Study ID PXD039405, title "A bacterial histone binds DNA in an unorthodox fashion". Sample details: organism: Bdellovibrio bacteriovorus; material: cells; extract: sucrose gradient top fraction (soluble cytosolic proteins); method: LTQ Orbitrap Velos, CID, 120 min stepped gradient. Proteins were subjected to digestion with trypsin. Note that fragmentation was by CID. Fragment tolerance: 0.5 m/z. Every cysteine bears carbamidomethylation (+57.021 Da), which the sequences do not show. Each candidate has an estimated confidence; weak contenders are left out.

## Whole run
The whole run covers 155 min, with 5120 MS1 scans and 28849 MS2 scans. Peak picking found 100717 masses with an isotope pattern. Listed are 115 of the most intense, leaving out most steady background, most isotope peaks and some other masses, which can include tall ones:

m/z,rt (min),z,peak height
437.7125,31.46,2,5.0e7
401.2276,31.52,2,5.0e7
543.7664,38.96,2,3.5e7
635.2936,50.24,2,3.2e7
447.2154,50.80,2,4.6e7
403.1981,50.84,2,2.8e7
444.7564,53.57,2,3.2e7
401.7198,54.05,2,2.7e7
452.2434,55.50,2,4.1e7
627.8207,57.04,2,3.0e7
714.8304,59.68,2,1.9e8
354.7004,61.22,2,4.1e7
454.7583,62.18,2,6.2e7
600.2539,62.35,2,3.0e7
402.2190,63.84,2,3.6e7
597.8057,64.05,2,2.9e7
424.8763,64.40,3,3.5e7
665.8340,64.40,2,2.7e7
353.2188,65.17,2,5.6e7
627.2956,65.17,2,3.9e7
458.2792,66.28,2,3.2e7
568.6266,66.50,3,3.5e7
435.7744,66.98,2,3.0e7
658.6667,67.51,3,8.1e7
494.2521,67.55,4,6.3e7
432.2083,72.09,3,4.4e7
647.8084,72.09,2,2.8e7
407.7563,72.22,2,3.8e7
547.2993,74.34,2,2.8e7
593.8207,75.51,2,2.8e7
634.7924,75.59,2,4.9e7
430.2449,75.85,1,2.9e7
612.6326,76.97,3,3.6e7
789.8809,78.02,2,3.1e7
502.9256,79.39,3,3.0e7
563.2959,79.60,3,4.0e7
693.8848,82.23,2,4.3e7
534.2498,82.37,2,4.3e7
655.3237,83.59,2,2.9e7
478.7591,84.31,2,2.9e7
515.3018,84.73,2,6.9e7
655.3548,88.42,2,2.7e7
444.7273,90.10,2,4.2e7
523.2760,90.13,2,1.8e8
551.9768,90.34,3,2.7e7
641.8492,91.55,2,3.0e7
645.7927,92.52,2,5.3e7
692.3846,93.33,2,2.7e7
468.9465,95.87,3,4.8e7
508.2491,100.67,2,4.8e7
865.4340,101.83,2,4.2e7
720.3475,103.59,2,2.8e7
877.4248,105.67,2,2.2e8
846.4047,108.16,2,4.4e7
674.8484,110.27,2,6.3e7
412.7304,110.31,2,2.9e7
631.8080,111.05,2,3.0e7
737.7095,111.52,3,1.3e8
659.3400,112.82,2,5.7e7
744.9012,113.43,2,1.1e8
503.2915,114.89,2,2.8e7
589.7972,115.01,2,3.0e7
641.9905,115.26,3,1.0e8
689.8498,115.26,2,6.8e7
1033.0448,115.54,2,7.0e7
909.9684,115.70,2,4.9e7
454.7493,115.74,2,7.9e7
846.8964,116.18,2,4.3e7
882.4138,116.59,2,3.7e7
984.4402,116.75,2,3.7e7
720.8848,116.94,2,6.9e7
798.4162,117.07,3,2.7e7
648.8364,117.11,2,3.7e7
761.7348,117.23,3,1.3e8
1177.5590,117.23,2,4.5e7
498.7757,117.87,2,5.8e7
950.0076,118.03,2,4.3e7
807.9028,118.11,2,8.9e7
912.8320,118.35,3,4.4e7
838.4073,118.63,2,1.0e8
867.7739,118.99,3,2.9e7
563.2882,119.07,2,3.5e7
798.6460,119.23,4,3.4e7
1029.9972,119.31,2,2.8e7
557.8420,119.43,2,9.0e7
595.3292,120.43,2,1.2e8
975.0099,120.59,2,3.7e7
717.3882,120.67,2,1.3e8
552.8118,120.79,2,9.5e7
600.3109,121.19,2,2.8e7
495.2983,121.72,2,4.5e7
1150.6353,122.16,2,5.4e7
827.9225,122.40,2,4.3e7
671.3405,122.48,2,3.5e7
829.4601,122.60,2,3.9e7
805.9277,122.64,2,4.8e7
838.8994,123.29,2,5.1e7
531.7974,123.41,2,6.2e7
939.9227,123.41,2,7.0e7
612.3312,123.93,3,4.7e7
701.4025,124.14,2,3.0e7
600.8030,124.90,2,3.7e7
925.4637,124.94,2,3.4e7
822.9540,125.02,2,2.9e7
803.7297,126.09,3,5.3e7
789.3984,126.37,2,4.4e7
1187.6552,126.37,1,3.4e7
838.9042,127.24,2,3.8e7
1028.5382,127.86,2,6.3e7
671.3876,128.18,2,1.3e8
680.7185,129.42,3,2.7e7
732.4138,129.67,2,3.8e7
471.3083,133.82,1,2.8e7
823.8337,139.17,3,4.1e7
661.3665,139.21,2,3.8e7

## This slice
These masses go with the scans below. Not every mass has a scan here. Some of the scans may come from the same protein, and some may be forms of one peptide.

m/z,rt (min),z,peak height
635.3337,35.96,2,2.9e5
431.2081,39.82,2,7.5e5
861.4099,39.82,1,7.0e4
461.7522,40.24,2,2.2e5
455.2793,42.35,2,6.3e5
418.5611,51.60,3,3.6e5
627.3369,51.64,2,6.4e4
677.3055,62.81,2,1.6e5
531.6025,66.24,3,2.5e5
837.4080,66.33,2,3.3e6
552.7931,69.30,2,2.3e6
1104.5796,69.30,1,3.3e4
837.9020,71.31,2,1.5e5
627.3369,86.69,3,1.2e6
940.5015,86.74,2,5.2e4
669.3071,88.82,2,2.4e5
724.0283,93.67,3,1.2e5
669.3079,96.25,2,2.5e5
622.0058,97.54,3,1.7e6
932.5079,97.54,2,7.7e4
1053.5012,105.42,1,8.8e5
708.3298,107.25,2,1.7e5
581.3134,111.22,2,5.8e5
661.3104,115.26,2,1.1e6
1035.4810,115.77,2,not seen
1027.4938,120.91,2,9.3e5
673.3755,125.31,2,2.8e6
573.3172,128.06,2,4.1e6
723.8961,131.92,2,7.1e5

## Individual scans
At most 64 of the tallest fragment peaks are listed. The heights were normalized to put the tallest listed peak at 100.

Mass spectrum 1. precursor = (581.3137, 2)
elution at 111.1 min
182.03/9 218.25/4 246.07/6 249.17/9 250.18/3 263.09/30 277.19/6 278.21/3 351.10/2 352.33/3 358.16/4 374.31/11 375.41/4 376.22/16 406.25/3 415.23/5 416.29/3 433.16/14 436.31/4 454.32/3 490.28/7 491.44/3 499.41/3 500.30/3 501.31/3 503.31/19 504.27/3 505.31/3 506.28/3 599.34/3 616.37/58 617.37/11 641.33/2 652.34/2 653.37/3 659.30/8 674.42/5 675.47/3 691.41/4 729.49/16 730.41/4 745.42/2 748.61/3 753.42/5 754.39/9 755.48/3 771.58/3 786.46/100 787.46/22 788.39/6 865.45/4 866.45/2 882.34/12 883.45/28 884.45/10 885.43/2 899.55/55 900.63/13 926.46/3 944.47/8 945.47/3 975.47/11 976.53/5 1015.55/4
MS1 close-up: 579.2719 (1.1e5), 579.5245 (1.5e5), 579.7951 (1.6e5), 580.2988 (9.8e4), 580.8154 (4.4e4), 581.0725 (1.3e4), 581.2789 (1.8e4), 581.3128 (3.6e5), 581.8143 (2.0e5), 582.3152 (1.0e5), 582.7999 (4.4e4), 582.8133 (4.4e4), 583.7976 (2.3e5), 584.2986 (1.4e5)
Suggested sequence: DM[Oxidation]IGILEGVAK
Match probability: 0.99
Alternatives: none in contention
Source protein: Chaperonin GroEL (groEL, Q6MRI1)
Peak identities:
218.25  y2
263.09  b2
358.16  b3-H2O
374.31  y4
375.41  y4 isotope
376.22  b3
415.23  b4-H2O
433.16  b4
503.31  y5
504.27  y5 isotope
599.34  y6-NH3
616.37  y6
617.37  y6 isotope
641.33  b6-H2O
659.30  b6
729.49  y7
730.41  y7 isotope
786.46  y8
787.46  y8 isotope
788.39  b7
899.55  y9
900.63  y9 isotope
926.46  b9-H2O
944.47  b9
945.47  b9 isotope
1015.55  b10

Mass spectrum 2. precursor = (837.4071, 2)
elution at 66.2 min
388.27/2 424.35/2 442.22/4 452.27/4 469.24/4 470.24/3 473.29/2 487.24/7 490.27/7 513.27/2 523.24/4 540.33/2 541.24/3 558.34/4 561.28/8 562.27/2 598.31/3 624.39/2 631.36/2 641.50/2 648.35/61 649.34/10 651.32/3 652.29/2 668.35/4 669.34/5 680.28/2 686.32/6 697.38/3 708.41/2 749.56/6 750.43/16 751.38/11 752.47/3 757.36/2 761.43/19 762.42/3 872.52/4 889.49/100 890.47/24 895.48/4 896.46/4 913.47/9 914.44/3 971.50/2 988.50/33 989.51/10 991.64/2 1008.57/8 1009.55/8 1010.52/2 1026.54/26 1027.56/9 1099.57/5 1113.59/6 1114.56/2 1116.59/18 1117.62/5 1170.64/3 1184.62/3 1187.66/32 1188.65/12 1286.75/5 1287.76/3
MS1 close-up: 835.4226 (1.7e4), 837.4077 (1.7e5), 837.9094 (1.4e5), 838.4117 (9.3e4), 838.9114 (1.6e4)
Suggested sequence: GSNEVAQVGAISANNDK
Match probability: 0.99
Alternatives: none in contention
Source protein: Chaperonin GroEL (groEL, Q6MRI1)
Peak identities:
388.27  b4
469.24  b5-H2O
487.24  b5
490.27  y4
540.33  b6-H2O
541.24  b6-NH3
558.34  b6
561.28  y5
562.27  y5 isotope
631.36  y6-NH3
648.35  y6
649.34  y6 isotope
668.35  b7-H2O
669.34  b7-NH3
686.32  b7
761.43  y7
762.42  y7 isotope
872.52  y9-NH3
889.49  y9
890.47  y9 isotope
895.48  b10-H2O
913.47  b10
914.44  b10 isotope
971.50  y10-NH3
988.50  y10
989.51  y10 isotope
1008.57  b11-H2O
1009.55  b11-NH3
1010.52  b11-NH3 isotope
1026.54  b11
1027.56  b11 isotope
1099.57  y11-NH3
1113.59  b12
1114.56  b12 isotope
1116.59  y11
1117.62  y11 isotope
1170.64  y12-NH3
1184.62  b13
1187.66  y12
1188.65  y12 isotope
1286.75  y13
1287.76  y13 isotope

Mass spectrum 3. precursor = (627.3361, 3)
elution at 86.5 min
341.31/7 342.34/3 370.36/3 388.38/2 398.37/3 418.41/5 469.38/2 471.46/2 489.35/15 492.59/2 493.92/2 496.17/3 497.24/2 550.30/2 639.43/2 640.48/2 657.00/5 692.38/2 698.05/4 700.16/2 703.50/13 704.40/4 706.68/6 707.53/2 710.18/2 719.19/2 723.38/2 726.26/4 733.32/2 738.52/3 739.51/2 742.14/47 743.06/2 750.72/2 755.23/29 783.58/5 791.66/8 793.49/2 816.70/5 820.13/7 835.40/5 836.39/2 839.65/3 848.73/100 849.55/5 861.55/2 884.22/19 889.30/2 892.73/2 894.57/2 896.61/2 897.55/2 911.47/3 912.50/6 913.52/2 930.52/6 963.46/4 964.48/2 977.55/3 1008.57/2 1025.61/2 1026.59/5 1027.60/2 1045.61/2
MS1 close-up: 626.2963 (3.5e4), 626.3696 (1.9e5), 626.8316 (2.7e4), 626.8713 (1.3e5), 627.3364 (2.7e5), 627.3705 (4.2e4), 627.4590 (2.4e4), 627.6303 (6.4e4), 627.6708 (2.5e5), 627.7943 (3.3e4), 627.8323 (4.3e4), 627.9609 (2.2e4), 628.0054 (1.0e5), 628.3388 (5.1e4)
Suggested sequence: LAGGVAVIHVGAPSEVEM[Oxidation]K
Match probability: 0.99
Alternatives: none in contention
Source protein: Chaperonin GroEL (groEL, Q6MRI1)
Peak identities:
398.37  b5
489.35  y14-H2O+++ or y14-NH3+++
657.00  y12++
738.52  y6
742.14  y14++
791.66  y15++
820.13  y16++
835.40  y7
836.39  y7 isotope
848.73  y17++
884.22  y18++
963.46  y9
964.48  y9 isotope

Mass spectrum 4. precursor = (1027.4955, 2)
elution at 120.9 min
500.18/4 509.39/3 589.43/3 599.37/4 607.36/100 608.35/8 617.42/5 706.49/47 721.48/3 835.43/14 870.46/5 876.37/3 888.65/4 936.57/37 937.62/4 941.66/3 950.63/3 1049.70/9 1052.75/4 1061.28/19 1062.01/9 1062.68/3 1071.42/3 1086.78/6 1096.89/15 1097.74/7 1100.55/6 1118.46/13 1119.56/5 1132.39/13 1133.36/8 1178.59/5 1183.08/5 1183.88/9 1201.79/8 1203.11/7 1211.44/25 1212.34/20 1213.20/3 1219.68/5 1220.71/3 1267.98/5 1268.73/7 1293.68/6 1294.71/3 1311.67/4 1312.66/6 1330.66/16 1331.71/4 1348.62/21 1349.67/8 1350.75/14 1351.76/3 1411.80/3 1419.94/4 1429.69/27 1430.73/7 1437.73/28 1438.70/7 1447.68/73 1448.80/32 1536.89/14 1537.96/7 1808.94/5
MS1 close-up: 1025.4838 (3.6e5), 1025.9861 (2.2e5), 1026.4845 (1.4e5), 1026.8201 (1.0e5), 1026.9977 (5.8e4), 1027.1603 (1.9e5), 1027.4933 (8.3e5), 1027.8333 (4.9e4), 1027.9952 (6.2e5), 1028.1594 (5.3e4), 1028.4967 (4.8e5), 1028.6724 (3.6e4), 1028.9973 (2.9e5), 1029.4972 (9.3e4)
Suggested sequence: DGMTIVSGDEITEVPTYAR
Match probability: 0.99
Alternatives: none in contention
Source protein: ADP-heptose synthase (rfaE, Q6MPW9)
Peak identities:
500.18  b5-H2O
599.37  b6-H2O
607.36  y5
608.35  y5 isotope
617.42  b6
706.49  y6
835.43  y7
876.37  b9
936.57  y8
937.62  y8 isotope
941.66  y17++
1049.70  y9
1100.55  b11-H2O
1118.46  b11
1119.56  b11 isotope
1178.59  y10
1219.68  b12
1220.71  b12 isotope
1293.68  y11
1294.71  y11 isotope
1330.66  b13-H2O
1331.71  b13-H2O isotope
1348.62  b13
1349.67  b13 isotope
1350.75  y12
1351.76  y12 isotope
1429.69  b14-H2O
1430.73  b14-H2O isotope
1437.73  y13
1438.70  y13 isotope
1447.68  b14
1448.80  b14 isotope
1536.89  y14
1537.96  y14 isotope
1808.94  b17

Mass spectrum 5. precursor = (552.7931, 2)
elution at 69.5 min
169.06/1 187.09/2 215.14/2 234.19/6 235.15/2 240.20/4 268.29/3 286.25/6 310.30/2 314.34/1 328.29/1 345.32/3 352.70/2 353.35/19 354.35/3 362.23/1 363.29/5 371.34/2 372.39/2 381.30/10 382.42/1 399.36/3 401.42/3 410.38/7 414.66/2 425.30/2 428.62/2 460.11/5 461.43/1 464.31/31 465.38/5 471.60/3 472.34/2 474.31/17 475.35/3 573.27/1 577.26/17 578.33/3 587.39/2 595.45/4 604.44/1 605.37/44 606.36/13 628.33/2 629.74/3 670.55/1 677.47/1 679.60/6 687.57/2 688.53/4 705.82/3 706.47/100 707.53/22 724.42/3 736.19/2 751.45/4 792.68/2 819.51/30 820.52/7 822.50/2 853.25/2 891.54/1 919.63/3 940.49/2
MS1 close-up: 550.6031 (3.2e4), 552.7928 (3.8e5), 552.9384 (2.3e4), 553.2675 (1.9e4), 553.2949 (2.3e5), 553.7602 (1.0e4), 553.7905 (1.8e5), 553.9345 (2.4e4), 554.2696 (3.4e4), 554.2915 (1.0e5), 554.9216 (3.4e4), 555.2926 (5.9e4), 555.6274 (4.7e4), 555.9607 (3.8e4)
Suggested sequence: EGVITIEESK
Match probability: 0.99
Alternatives: none in contention
Source protein: Chaperonin GroEL (groEL, Q6MRI1)
Peak identities:
187.09  b2
234.19  y2
268.29  b3-H2O
286.25  b3
363.29  y3
381.30  b4-H2O
382.42  b4-H2O isotope
399.36  b4
410.38  y7++
474.31  y4-H2O
595.45  b6-H2O
605.37  y5
606.36  y5 isotope
706.47  y6
707.53  y6 isotope
724.42  b7-H2O
819.51  y7
820.52  y7 isotope

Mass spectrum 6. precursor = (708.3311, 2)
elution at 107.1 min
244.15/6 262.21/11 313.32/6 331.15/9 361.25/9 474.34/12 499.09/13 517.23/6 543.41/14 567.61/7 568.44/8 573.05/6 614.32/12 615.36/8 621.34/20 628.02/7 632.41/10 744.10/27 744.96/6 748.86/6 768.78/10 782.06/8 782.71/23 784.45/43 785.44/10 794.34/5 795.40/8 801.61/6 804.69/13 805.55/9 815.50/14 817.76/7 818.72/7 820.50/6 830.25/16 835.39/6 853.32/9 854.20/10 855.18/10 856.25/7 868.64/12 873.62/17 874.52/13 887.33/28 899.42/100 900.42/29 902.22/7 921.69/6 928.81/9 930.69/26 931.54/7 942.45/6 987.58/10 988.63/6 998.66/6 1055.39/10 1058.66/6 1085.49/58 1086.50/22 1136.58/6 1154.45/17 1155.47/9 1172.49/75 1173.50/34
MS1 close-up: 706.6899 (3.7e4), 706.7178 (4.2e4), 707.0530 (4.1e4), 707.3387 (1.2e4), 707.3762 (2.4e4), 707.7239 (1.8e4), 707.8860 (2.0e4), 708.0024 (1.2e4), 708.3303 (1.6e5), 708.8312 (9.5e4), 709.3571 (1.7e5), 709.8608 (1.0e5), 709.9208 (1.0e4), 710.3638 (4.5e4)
Suggested sequence: SGVSWDYM[Oxidation]IVDK
Match probability: 0.99
Alternatives: none in contention
Source protein: ADP-heptose synthase (rfaE, Q6MPW9)
Peak identities:
262.21  y2
331.15  b4
361.25  y3
474.34  y4
517.23  b5
543.41  y8++
614.32  b6-H2O
621.34  y5
632.41  b6
784.45  y6
785.44  y6 isotope
795.40  b7
899.42  y7
900.42  y7 isotope
942.45  b8
1055.39  b9
1085.49  y8
1086.50  y8 isotope
1136.58  b10-H2O
1154.45  b10
1172.49  y9
1173.50  y9 isotope

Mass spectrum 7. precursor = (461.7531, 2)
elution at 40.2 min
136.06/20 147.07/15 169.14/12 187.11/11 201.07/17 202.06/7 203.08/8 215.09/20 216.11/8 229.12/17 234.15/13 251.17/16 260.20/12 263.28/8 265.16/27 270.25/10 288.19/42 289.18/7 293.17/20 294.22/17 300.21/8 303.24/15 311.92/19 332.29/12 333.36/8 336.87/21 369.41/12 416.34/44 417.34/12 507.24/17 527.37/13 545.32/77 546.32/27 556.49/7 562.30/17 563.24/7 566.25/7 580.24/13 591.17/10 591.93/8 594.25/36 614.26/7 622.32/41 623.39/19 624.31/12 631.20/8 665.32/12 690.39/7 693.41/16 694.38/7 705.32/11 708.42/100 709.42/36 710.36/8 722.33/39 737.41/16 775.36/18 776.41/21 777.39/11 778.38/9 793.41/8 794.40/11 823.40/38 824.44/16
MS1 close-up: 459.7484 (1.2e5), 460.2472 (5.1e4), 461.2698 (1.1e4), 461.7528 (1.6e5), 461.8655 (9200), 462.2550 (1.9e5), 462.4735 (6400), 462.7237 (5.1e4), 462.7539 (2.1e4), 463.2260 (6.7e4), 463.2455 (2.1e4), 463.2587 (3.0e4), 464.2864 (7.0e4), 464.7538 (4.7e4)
Suggested sequence: VDYELRK
Match probability: 0.99
Alternatives: none in contention
Source protein: ADP-heptose synthase (rfaE, Q6MPW9)
Peak identities:
136.06  imm(Y)
147.07  y1
187.11  a2
215.09  b2
303.24  y2
416.34  y3
417.34  y3 isotope
507.24  b4
527.37  y4-H2O
545.32  y4
546.32  y4 isotope
690.39  y5-H2O
708.42  y5
709.42  y5 isotope
776.41  b6
777.39  b6 isotope
823.40  y6
824.44  y6 isotope

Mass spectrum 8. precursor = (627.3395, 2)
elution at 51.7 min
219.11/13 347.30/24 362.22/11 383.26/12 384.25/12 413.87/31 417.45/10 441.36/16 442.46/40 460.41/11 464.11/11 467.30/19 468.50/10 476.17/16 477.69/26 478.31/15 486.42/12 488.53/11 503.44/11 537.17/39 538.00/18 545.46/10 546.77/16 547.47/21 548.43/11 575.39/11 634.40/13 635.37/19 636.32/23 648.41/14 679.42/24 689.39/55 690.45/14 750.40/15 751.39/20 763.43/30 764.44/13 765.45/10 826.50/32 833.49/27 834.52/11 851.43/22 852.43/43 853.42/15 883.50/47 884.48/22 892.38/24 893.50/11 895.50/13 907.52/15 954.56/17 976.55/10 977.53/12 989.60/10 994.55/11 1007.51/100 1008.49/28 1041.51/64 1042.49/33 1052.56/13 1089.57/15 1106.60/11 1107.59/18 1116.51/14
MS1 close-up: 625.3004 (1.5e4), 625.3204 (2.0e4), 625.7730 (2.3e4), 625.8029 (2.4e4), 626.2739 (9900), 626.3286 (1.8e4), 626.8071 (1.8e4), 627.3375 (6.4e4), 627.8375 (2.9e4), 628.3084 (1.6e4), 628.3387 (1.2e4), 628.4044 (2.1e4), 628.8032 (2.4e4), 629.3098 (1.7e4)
Suggested sequence: LVSAGHNPMSIK
Match probability: 0.99
Alternatives: none in contention
Source protein: Chaperonin GroEL (groEL, Q6MRI1)
Peak identities:
347.30  y3
413.87  y7++
442.46  y8++
478.31  y4
575.39  y5
679.42  b7
689.39  y6
690.45  y6 isotope
826.50  y7
883.50  y8
884.48  y8 isotope
907.52  b9
954.56  y9
976.55  b10-H2O
977.53  b10-NH3
994.55  b10
1041.51  y10
1042.49  y10 isotope
1089.57  b11-H2O
1107.59  b11

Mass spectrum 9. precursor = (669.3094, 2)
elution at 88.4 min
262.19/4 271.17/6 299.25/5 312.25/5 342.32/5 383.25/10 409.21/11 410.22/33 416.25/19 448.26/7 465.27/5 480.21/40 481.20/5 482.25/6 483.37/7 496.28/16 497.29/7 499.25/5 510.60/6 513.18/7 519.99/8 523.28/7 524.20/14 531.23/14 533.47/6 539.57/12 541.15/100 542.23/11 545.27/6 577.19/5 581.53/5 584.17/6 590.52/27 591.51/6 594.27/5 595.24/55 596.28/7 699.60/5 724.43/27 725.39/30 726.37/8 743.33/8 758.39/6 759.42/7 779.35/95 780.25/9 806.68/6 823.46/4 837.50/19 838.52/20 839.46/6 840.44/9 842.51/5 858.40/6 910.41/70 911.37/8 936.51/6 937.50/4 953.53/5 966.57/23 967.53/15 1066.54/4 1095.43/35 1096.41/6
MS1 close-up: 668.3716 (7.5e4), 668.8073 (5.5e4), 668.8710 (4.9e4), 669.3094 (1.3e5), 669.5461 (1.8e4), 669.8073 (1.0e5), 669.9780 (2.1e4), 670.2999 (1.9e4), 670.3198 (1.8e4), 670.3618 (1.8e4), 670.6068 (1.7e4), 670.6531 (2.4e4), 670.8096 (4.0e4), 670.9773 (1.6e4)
Suggested sequence: EIGQMLADAM[Oxidation]DK
Match probability: 0.99
Alternatives: none in contention
Source protein: Chaperonin GroEL (groEL, Q6MRI1)
Peak identities:
262.19  y2
409.21  y3
410.22  b4-H2O
480.21  y4
481.20  y4 isotope
531.23  a5
541.15  b5-H2O
577.19  y5-H2O
595.24  y5
596.28  y5 isotope
725.39  b7-H2O
743.33  b7
779.35  y7
780.25  y7 isotope
840.44  b8-H2O
858.40  b8
910.41  y8
911.37  y8 isotope
1095.43  y10
1096.41  y10 isotope

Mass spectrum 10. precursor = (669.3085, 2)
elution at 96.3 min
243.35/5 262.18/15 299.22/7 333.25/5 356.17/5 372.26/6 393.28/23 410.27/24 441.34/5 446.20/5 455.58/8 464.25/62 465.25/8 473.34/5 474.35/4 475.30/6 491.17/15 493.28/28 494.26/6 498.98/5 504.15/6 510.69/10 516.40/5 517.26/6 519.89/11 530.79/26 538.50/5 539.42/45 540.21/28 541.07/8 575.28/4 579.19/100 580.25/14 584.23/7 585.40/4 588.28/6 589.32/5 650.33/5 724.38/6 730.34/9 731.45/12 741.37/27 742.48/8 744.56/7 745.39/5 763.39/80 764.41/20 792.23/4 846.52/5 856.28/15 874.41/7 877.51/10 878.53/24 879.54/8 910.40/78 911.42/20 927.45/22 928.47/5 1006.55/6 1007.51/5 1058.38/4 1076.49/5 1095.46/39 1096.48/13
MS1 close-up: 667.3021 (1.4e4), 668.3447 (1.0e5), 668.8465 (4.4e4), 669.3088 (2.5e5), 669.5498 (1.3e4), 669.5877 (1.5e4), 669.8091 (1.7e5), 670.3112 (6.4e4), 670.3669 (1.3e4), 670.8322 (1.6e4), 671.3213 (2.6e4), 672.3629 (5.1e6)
Same precursor as scan 9, but 8 min later. A modification may sit on another residue here, which would move the fragments between the two sites. Recurring here: that scan's y2, y8 and y10.
Suggested sequence: EIGQM[Oxidation]LADAMDK
Match probability: 0.99
Alternatives: none in contention
Source protein: Chaperonin GroEL (groEL, Q6MRI1)
Peak identities:
262.18  y2
393.28  y3
410.27  b4-H2O
446.20  y4-H2O
464.25  y4
465.25  y4 isotope
519.89  y9++
539.42  y10-H2O++
575.28  b5
579.19  y5
580.25  y5 isotope
650.33  y6
741.37  b7-H2O
742.48  b7-H2O isotope
763.39  y7
764.41  y7 isotope
846.52  a8
874.41  b8
910.40  y8
911.42  y8 isotope
927.45  b9-H2O
1076.49  b10
1095.46  y10
1096.48  y10 isotope

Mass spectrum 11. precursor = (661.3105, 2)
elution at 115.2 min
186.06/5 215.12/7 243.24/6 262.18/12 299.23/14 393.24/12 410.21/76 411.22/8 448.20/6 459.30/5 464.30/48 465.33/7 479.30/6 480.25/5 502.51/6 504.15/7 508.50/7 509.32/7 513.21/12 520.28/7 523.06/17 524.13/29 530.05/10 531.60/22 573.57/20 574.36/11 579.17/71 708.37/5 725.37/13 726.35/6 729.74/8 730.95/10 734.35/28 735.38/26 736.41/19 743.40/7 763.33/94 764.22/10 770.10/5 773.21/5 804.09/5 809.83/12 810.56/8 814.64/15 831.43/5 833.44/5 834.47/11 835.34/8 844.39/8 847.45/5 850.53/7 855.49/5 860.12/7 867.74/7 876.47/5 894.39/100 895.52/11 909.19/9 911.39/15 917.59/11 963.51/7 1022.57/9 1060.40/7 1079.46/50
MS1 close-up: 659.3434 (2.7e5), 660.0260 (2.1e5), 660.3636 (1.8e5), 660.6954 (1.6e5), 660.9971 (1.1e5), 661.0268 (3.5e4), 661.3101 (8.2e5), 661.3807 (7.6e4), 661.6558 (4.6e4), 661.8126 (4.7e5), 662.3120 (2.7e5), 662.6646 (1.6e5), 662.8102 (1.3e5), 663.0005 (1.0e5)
Relative to scan 10, this peptide measures about 16.00 Da lighter. Shared peaks include that scan's y2, y3, y4, y5 and y7. Moved by the same mass: scan 10's b10 to 1060.40, y8 to 894.39, y10 to 1079.46.
Suggested sequence: EIGQMLADAMDK
Match probability: 0.99
Alternatives: none in contention
Source protein: Chaperonin GroEL (groEL, Q6MRI1)
Peak identities:
215.12  a2
243.24  b2
262.18  y2
393.24  y3
410.21  b4-H2O
464.30  y4
465.33  y4 isotope
579.17  y5
725.37  b7-H2O
743.40  b7
763.33  y7
764.22  y7 isotope
876.47  y8-H2O
894.39  y8
895.52  y8 isotope
911.39  b9-H2O
1022.57  y9
1060.40  b10
1079.46  y10

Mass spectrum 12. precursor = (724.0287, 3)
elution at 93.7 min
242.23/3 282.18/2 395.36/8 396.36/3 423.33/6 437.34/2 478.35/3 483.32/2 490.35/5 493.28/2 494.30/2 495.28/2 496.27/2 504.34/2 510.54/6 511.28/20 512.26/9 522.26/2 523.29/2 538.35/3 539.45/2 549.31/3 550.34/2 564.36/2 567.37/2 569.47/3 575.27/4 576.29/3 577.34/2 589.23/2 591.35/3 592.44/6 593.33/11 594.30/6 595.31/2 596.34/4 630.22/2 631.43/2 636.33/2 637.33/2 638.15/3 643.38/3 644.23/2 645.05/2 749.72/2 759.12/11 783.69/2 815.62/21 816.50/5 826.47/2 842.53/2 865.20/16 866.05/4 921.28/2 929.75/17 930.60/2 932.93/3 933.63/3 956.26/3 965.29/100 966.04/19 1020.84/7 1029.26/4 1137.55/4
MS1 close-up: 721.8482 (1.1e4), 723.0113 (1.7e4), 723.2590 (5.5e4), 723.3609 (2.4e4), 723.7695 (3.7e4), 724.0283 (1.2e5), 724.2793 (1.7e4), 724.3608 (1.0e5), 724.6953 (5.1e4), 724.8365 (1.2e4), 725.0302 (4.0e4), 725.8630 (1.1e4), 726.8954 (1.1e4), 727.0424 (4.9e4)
Suggested sequence: LQAEVLEEDLNTTSHPVM[Oxidation]K
Match probability: 0.99
Alternatives: none in contention
Source protein: histidine kinase (Bd3450, Q6MHT8)
Peak identities:
242.23  b2
490.35  y4
523.29  b5-H2O
759.12  y13++
815.62  y14++ or y7
865.20  y15++
929.75  y16++
965.29  y17++
1029.26  y18++

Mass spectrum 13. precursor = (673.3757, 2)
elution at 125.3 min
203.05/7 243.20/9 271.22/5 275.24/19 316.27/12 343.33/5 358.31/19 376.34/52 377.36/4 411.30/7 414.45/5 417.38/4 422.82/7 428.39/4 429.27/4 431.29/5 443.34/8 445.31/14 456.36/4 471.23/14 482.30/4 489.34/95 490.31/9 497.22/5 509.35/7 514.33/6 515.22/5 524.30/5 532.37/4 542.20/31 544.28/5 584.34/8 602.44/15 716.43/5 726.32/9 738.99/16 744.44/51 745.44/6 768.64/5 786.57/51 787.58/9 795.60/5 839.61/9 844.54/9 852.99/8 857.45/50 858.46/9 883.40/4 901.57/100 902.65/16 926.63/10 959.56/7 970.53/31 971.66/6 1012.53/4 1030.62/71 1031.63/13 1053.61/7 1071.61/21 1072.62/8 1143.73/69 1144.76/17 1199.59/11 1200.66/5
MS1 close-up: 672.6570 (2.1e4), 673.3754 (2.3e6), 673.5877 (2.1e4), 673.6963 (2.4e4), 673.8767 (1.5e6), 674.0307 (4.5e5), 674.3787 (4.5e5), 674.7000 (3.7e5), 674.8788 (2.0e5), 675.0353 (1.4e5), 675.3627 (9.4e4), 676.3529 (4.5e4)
Suggested sequence: AMLEDIAILTGAK
Match probability: 0.99
Alternatives: none in contention
Source protein: Chaperonin GroEL (groEL, Q6MRI1)
Peak identities:
203.05  b2
275.24  y3
316.27  b3
358.31  y4-H2O
376.34  y4
377.36  y4 isotope
417.38  a4
445.31  b4
489.34  y5
490.31  y5 isotope
532.37  a5
542.20  b5-H2O
584.34  y6-H2O
602.44  y6
716.43  a7
726.32  b7-H2O
744.44  b7
745.44  b7 isotope
768.64  y8-H2O
786.57  y8
787.58  y8 isotope
839.61  b8-H2O
857.45  b8
858.46  b8 isotope
901.57  y9
902.65  y9 isotope
970.53  b9
971.66  b9 isotope
1012.53  y10-H2O
1030.62  y10
1031.63  y10 isotope
1053.61  b10-H2O
1071.61  b10
1072.62  b10 isotope
1143.73  y11
1144.76  y11 isotope
1199.59  b12
1200.66  b12 isotope

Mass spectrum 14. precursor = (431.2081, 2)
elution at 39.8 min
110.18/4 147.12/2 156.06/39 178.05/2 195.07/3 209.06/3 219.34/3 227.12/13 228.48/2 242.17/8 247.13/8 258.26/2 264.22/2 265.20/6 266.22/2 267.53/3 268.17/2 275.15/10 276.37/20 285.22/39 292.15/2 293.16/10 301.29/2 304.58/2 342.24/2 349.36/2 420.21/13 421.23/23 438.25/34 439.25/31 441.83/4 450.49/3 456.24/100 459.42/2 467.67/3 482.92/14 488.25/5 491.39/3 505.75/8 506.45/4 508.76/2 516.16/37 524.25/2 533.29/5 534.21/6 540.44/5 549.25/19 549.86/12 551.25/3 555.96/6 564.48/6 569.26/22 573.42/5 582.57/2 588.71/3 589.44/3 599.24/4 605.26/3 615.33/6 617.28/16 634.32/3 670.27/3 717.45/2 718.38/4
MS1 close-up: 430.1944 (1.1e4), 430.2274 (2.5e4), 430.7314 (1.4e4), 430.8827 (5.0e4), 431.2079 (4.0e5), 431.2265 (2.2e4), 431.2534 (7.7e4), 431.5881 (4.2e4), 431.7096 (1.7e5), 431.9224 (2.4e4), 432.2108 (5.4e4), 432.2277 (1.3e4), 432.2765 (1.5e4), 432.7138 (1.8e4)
Suggested sequence: EYIQTAH
Match probability: 0.95
Alternatives: none in contention
Source protein: ADP-heptose synthase (rfaE, Q6MPW9)
Peak identities:
110.18  imm(H)
156.06  y1
209.06  y2-H2O
227.12  y2
265.20  a2
275.15  b2-H2O
276.37  y5-H2O++
285.22  y5++
293.16  b2
456.24  y4
516.16  b4-H2O
534.21  b4
551.25  y5-H2O
569.26  y5
617.28  b5-H2O

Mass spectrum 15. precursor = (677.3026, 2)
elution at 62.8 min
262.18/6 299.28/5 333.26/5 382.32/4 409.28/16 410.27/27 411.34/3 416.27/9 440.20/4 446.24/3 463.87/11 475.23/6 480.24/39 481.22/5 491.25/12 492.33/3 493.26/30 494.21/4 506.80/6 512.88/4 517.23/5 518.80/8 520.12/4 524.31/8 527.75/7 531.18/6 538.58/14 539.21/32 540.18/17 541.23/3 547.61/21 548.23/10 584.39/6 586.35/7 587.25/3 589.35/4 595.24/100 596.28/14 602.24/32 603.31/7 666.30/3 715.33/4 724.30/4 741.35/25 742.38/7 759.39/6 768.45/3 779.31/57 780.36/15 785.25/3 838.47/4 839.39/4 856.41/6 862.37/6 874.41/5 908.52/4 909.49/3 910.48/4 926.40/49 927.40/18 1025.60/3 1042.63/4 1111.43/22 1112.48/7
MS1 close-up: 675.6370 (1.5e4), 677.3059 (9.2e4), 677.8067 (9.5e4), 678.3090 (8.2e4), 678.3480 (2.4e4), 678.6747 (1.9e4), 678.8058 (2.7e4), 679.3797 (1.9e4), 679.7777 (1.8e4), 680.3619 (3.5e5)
Compared with scan 9, this peptide measures about 15.99 Da heavier. The peaks in common include scan 9's y2, y3, y4, y5 and y7. Shifted by that mass: that scan's b7 to 759.39, b8 to 874.41, y8 to 926.40, y10 to 1111.43.
Suggested sequence: EIGQM[Oxidation]LADAM[Oxidation]DK
Match probability: 0.99
Alternatives: none in contention
Source protein: Chaperonin GroEL (groEL, Q6MRI1)
Peak identities:
262.18  y2
409.28  y3
410.27  b4-H2O
411.34  b4-H2O isotope
463.87  y8++
480.24  y4
481.22  y4 isotope
518.80  y9-H2O++
527.75  y9++
595.24  y5
596.28  y5 isotope
666.30  y6
741.35  b7-H2O
759.39  b7
779.31  y7
780.36  y7 isotope
856.41  b8-H2O
874.41  b8
926.40  y8
1111.43  y10
1112.48  y10 isotope

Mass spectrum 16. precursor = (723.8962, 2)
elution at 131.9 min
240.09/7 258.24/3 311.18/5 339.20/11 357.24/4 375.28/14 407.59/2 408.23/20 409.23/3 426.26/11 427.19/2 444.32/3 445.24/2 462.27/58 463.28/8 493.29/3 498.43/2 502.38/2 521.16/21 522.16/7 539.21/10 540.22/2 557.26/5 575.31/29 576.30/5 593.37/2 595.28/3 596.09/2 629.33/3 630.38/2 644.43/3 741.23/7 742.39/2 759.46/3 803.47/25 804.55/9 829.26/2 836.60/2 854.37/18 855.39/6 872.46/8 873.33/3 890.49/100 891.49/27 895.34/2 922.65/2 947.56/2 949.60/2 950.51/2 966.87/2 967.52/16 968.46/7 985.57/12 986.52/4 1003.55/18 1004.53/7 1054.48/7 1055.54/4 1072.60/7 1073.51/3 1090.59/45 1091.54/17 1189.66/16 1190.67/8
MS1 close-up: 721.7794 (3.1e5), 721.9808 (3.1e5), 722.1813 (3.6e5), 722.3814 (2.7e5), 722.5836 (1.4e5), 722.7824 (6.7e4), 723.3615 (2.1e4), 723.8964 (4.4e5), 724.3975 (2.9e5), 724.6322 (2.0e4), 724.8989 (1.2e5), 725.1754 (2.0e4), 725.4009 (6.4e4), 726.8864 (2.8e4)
Suggested sequence: EQVSLSDLLSSLR
Match probability: 0.99
Alternatives: none in contention
Source protein: histidine kinase (Bd3450, Q6MHT8)
Peak identities:
240.09  b2-H2O
258.24  b2
339.20  b3-H2O
375.28  y3
426.26  b4-H2O
427.19  b4-NH3
462.27  y4
463.28  y4 isotope
502.38  y9++
539.21  b5-H2O
557.26  b5
575.31  y5
576.30  y5 isotope
644.43  b6
759.46  b7
803.47  y7
804.55  y7 isotope
854.37  b8-H2O
872.46  b8
873.33  b8 isotope
890.49  y8
891.49  y8 isotope
967.52  b9-H2O
985.57  b9
1003.55  y9
1004.53  y9 isotope
1054.48  b10-H2O
1090.59  y10
1091.54  y10 isotope
1189.66  y11
1190.67  y11 isotope

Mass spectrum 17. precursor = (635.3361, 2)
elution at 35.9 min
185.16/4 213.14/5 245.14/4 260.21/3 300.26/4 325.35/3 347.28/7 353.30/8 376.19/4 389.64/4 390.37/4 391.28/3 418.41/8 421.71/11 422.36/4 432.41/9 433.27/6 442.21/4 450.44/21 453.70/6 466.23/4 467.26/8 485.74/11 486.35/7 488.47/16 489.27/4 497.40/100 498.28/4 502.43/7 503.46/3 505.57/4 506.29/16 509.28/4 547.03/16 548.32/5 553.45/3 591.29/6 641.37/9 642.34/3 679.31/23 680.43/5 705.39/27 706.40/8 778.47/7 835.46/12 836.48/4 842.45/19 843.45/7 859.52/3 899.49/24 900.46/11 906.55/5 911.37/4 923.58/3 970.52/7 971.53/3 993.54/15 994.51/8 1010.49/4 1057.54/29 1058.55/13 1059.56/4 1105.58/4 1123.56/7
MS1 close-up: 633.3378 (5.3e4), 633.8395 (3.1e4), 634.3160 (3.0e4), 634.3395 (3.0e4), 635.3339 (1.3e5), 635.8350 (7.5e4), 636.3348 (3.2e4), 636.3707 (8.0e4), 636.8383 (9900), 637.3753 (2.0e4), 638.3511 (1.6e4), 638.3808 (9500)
Compared with scan 8, this peptide measures about 15.99 Da heavier. Shared peaks include scan 8's b7 and y3. Shifted by that mass: scan 8's b9 to 923.58, b10 to 1010.49, b11 to 1123.56, y5 to 591.29, y6 to 705.39.
Suggested sequence: LVSAGHNPM[Oxidation]SIK
Match probability: 0.99
Alternatives: none in contention
Source protein: Chaperonin GroEL (groEL, Q6MRI1)
Peak identities:
185.16  a2
213.14  b2
260.21  y2
300.26  b3
347.28  y3
353.30  b4-H2O or y6++
421.71  y7++
450.44  y8++
485.74  y9++
591.29  y5
679.31  b7
680.43  b7 isotope
705.39  y6
706.40  y6 isotope
842.45  y7
843.45  y7 isotope
899.49  y8
900.46  y8 isotope
923.58  b9
970.52  y9
971.53  y9 isotope
993.54  b10-NH3
994.51  b10-NH3 isotope
1010.49  b10
1057.54  y10
1058.55  y10 isotope
1105.58  b11-H2O
1123.56  b11

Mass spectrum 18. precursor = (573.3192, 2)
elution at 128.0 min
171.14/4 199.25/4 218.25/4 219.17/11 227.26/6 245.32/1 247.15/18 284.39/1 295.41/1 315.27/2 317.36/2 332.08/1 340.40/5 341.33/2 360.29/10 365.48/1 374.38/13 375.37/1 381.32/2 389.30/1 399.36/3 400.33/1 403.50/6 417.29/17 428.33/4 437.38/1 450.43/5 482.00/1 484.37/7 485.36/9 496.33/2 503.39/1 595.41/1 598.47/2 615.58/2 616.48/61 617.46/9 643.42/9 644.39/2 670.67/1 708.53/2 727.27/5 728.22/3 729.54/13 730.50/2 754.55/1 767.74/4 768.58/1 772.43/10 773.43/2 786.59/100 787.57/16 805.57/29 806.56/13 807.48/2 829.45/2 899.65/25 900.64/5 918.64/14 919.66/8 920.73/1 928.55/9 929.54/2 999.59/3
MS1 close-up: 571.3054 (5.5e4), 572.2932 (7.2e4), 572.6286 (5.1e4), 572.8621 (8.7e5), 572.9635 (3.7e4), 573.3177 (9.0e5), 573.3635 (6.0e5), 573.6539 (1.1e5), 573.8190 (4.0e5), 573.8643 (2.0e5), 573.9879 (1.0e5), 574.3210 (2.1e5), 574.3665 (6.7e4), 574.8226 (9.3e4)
Relative to scan 1, the neutral mass is about 15.99 Da lighter. The peaks in common include scan 1's y2, y4, y6, y7, y8 and y9. Shifted by that mass: scan 1's b2 to 247.15, b3 to 360.29, b4 to 417.29, b6 to 643.42, b7 to 772.43.
Suggested sequence: DMIGILEGVAK
Match probability: 0.99
Alternatives: none in contention
Source protein: Chaperonin GroEL (groEL, Q6MRI1)
Peak identities:
218.25  y2
219.17  a2
247.15  b2
360.29  b3
374.38  y4
375.37  y4 isotope
399.36  b4-H2O
417.29  b4
450.43  y9++
485.36  y5-H2O
616.48  y6
617.46  y6 isotope
643.42  b6
644.39  b6 isotope
729.54  y7
730.50  y7 isotope
772.43  b7
773.43  b7 isotope
786.59  y8
787.57  y8 isotope
829.45  b8
899.65  y9
928.55  b9
929.54  b9 isotope
999.59  b10

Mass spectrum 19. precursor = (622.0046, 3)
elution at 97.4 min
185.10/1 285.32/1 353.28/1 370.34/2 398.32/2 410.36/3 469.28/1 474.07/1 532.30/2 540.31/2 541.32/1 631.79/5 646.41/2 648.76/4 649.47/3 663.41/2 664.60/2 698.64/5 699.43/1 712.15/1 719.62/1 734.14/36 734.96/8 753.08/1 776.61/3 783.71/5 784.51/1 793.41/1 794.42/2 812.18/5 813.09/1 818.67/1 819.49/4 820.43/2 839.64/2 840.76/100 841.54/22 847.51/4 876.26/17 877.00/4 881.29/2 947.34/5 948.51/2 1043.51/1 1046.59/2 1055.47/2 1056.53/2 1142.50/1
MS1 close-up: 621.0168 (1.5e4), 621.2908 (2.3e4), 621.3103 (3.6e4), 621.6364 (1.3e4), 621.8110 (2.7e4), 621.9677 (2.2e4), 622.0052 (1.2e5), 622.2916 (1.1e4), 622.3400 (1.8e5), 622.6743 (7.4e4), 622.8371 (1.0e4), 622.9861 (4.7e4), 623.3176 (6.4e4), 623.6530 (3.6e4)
Relative to scan 3, the neutral mass is about 15.99 Da lighter. Recurring here: that scan's b5. Moved by the same mass, divided by the ion's charge: scan 3's y7 to 819.49, y9 to 947.34, y12++ to 648.76, y14++ to 734.14, y15++ to 783.71.
Suggested sequence: LAGGVAVIHVGAPSEVEMK
Match probability: 0.99
Alternatives: none in contention
Source protein: Chaperonin GroEL (groEL, Q6MRI1)
Peak identities:
370.34  a5
398.32  b5
648.76  y12++
663.41  b8-H2O
698.64  y13++
734.14  y14++
783.71  y15++
812.18  y16++
819.49  y7
820.43  y7 isotope
840.76  y17++
876.26  y18++
947.34  y9
948.51  y9 isotope

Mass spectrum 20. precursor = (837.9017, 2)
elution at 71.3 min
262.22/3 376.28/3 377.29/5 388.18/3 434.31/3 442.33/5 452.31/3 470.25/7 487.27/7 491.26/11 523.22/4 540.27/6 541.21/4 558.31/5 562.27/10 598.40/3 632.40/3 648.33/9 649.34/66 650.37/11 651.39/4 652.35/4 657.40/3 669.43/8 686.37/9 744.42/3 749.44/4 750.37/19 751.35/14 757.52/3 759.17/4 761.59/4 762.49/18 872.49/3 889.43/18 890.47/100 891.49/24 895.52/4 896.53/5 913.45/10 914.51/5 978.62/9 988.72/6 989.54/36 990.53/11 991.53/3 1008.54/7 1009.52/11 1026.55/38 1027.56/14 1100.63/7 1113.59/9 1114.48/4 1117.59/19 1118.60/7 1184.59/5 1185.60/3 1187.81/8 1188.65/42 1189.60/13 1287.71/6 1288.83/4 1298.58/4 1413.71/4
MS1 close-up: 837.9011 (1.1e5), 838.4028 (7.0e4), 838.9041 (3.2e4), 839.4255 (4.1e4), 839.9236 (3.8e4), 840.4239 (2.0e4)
Relative to scan 2, the neutral mass is about 0.99 Da heavier. Recurring here: scan 2's b4, b5, b6, b7, b10, b11, b12 and b13.
Suggested sequence: GSNEVAQVGAISANN[Deamidated]DK
Match probability: 0.75
Alternatives: GSNEVAQVGAISAN[Deamidated]NDK [0.25]
The doubt is over which residue is modified.
Source protein: Chaperonin GroEL (groEL, Q6MRI1)
Peak identities for the first candidate:
262.22  y2
377.29  y3
388.18  b4
470.25  b5-NH3
487.27  b5
491.26  y4
540.27  b6-H2O
558.31  b6
562.27  y5
632.40  y6-NH3
649.34  y6
650.37  y6 isotope
669.43  b7-NH3
686.37  b7
744.42  y7-H2O
762.49  y7
872.49  y9-H2O
890.47  y9
891.49  y9 isotope
895.52  b10-H2O
896.53  b10-NH3
913.45  b10
914.51  b10 isotope
989.54  y10
990.53  y10 isotope
1008.54  b11-H2O
1009.52  b11-NH3
1026.55  b11
1027.56  b11 isotope
1100.63  y11-NH3
1113.59  b12
1114.48  b12 isotope
1117.59  y11
1118.60  y11 isotope
1184.59  b13
1185.60  b13 isotope
1188.65  y12
1189.60  y12 isotope
1287.71  y13
1288.83  y13 isotope
1298.58  b14
1413.71  b15

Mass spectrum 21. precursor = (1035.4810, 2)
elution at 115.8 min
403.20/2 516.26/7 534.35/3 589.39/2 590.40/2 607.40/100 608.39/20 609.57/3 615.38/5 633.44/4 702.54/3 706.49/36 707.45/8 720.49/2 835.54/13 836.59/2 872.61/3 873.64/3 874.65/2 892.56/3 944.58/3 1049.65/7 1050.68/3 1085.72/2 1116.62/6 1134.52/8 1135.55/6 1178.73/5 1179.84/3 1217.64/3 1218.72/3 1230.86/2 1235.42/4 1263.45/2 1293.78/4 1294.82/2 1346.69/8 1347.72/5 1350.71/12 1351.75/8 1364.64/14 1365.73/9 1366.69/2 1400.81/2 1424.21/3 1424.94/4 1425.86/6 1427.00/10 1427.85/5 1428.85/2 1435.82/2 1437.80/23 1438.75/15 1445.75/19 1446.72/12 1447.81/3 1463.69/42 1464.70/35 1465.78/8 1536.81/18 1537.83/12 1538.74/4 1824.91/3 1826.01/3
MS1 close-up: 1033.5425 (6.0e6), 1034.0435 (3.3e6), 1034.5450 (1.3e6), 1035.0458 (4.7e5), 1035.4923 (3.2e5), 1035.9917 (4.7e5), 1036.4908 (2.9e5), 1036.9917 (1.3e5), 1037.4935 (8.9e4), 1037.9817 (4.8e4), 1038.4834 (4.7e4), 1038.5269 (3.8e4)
Relative to scan 4, this peptide measures about 15.97 Da heavier. Shared peaks include that scan's y6, y7, y9, y10, y11, y12, y13 and y14. Shifted by that mass: that scan's b6 to 633.44, b9 to 892.56, b11 to 1134.52, b13 to 1364.64, b14 to 1463.69.
Suggested sequence: DGM[Oxidation]TIVSGDEITEVPTYAR
Match probability: 0.90
Alternatives: none in contention
Source protein: ADP-heptose synthase (rfaE, Q6MPW9)
Peak identities:
403.20  b4-H2O
516.26  b5-H2O
534.35  b5
589.39  y5-H2O
607.40  y5
608.39  y5 isotope
615.38  b6-H2O
633.44  b6
706.49  y6
707.45  y6 isotope
720.49  b7
835.54  y7
836.59  y7 isotope
892.56  b9
1049.65  y9
1050.68  y9 isotope
1116.62  b11-H2O
1134.52  b11
1135.55  b11 isotope
1178.73  y10
1179.84  y10 isotope
1217.64  b12-H2O
1293.78  y11
1294.82  y11 isotope
1346.69  b13-H2O
1347.72  b13-H2O isotope
1350.71  y12
1351.75  y12 isotope
1364.64  b13
1365.73  b13 isotope
1435.82  a14
1437.80  y13
1438.75  y13 isotope
1445.75  b14-H2O
1446.72  b14-H2O isotope
1463.69  b14
1464.70  b14 isotope
1536.81  y14
1537.83  y14 isotope
1824.91  b17
1826.01  b17 isotope

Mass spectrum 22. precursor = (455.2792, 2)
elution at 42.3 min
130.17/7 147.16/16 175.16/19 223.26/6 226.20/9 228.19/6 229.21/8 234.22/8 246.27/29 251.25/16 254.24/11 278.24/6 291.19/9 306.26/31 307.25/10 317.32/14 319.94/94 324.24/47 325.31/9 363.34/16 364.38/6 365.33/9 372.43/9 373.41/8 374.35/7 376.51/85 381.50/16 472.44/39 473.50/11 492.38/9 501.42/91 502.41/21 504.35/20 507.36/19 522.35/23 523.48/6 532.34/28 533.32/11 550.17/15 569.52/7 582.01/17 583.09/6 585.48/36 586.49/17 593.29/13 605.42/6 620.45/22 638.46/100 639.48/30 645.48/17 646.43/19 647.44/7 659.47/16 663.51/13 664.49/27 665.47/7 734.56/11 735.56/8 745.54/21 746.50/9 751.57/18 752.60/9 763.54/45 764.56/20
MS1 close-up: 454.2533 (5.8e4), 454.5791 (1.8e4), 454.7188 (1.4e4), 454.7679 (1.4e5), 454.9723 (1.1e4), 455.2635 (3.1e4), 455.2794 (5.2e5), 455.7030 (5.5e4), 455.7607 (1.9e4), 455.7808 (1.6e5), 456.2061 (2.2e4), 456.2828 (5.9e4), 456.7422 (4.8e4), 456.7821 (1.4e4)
Suggested sequence: GTLHIAAVK
Match probability: 0.99
Alternatives: none in contention
Source protein: Chaperonin GroEL (groEL, Q6MRI1)
Peak identities:
130.17  y1-NH3
147.16  y1
228.19  y2-H2O
229.21  y2-NH3
246.27  y2
251.25  y5++
254.24  b3-H2O
317.32  y3
319.94  y6++
376.51  y7++
501.42  y5
502.41  y5 isotope
504.35  b5-H2O
522.35  b5
523.48  b5 isotope
638.46  y6
639.48  y6 isotope
646.43  b7-H2O
664.49  b7
665.47  b7 isotope
734.56  y7-NH3
745.54  b8-H2O
746.50  b8-H2O isotope
751.57  y7
752.60  y7 isotope
763.54  b8
764.56  b8 isotope

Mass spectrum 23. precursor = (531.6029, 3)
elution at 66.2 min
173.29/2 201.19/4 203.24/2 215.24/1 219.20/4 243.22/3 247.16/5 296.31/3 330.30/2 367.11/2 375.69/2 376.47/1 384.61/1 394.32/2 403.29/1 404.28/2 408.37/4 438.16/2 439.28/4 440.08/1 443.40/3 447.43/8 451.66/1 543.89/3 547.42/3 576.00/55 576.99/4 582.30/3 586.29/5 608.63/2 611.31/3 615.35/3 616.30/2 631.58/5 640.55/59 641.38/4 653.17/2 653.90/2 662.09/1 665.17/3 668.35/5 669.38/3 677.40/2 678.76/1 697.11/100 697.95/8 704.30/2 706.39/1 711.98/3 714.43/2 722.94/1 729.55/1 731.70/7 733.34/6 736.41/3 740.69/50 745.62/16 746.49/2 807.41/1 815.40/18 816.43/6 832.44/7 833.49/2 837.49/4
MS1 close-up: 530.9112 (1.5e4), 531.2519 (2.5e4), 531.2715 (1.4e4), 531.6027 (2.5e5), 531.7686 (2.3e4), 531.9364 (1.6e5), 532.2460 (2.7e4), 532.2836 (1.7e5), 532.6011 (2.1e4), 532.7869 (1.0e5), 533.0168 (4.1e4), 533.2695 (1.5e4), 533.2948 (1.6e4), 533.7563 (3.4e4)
Suggested sequence: no confident match

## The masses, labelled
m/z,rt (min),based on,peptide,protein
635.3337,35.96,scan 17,LVSAGHNPM[Oxidation]SIK,groEL
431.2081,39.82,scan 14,EYIQTAH,rfaE
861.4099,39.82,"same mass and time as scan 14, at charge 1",EYIQTAH,rfaE
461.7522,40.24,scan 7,VDYELRK,rfaE
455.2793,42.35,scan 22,GTLHIAAVK,groEL
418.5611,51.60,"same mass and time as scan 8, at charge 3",LVSAGHNPMSIK,groEL
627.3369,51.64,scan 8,LVSAGHNPMSIK,groEL
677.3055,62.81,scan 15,EIGQM[Oxidation]LADAM[Oxidation]DK,groEL
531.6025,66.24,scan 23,unknown,-
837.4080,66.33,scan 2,GSNEVAQVGAISANNDK,groEL
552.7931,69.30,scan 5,EGVITIEESK,groEL
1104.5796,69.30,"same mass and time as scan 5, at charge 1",EGVITIEESK,groEL
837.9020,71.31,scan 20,GSNEVAQVGAISANN[Deamidated]DK (site uncertain),groEL
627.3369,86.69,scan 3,LAGGVAVIHVGAPSEVEM[Oxidation]K,groEL
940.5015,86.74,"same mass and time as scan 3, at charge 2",LAGGVAVIHVGAPSEVEM[Oxidation]K,groEL
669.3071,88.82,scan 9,EIGQMLADAM[Oxidation]DK,groEL
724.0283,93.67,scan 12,LQAEVLEEDLNTTSHPVM[Oxidation]K,histidine kinase (Q6MHT8)
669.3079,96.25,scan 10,EIGQM[Oxidation]LADAMDK,groEL
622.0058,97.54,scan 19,LAGGVAVIHVGAPSEVEMK,groEL
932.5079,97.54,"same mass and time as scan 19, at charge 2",LAGGVAVIHVGAPSEVEMK,groEL
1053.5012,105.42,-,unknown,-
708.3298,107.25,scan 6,SGVSWDYM[Oxidation]IVDK,rfaE
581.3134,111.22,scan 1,DM[Oxidation]IGILEGVAK,groEL
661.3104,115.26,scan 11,EIGQMLADAMDK,groEL
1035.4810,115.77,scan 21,DGM[Oxidation]TIVSGDEITEVPTYAR,rfaE
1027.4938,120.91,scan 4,DGMTIVSGDEITEVPTYAR,rfaE
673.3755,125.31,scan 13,AMLEDIAILTGAK,groEL
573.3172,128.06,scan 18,DMIGILEGVAK,groEL
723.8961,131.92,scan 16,EQVSLSDLLSSLR,histidine kinase (Q6MHT8)

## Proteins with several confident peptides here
- Scans 1, 2, 3, 5, 8, 9, 10, 11, 13, 15, 17, 18, 19, 20 and 22: 8 peptides of Chaperonin GroEL (groEL, Q6MRI1). These scans cover residues 105-116, 139-167, 171-180, 231-241, 268-276, 286-298 and 371-389 of its 546 residues.
- Scans 4, 6, 7, 14 and 21: 4 peptides of ADP-heptose synthase (rfaE, Q6MPW9). These scans cover residues 105-116, 136-142, 262-280 and 336-342 of its 342 residues.
- Scans 12 and 16: 2 peptides of histidine kinase (Bd3450, Q6MHT8). These scans cover residues 106-124 and 154-166 of its 291 residues.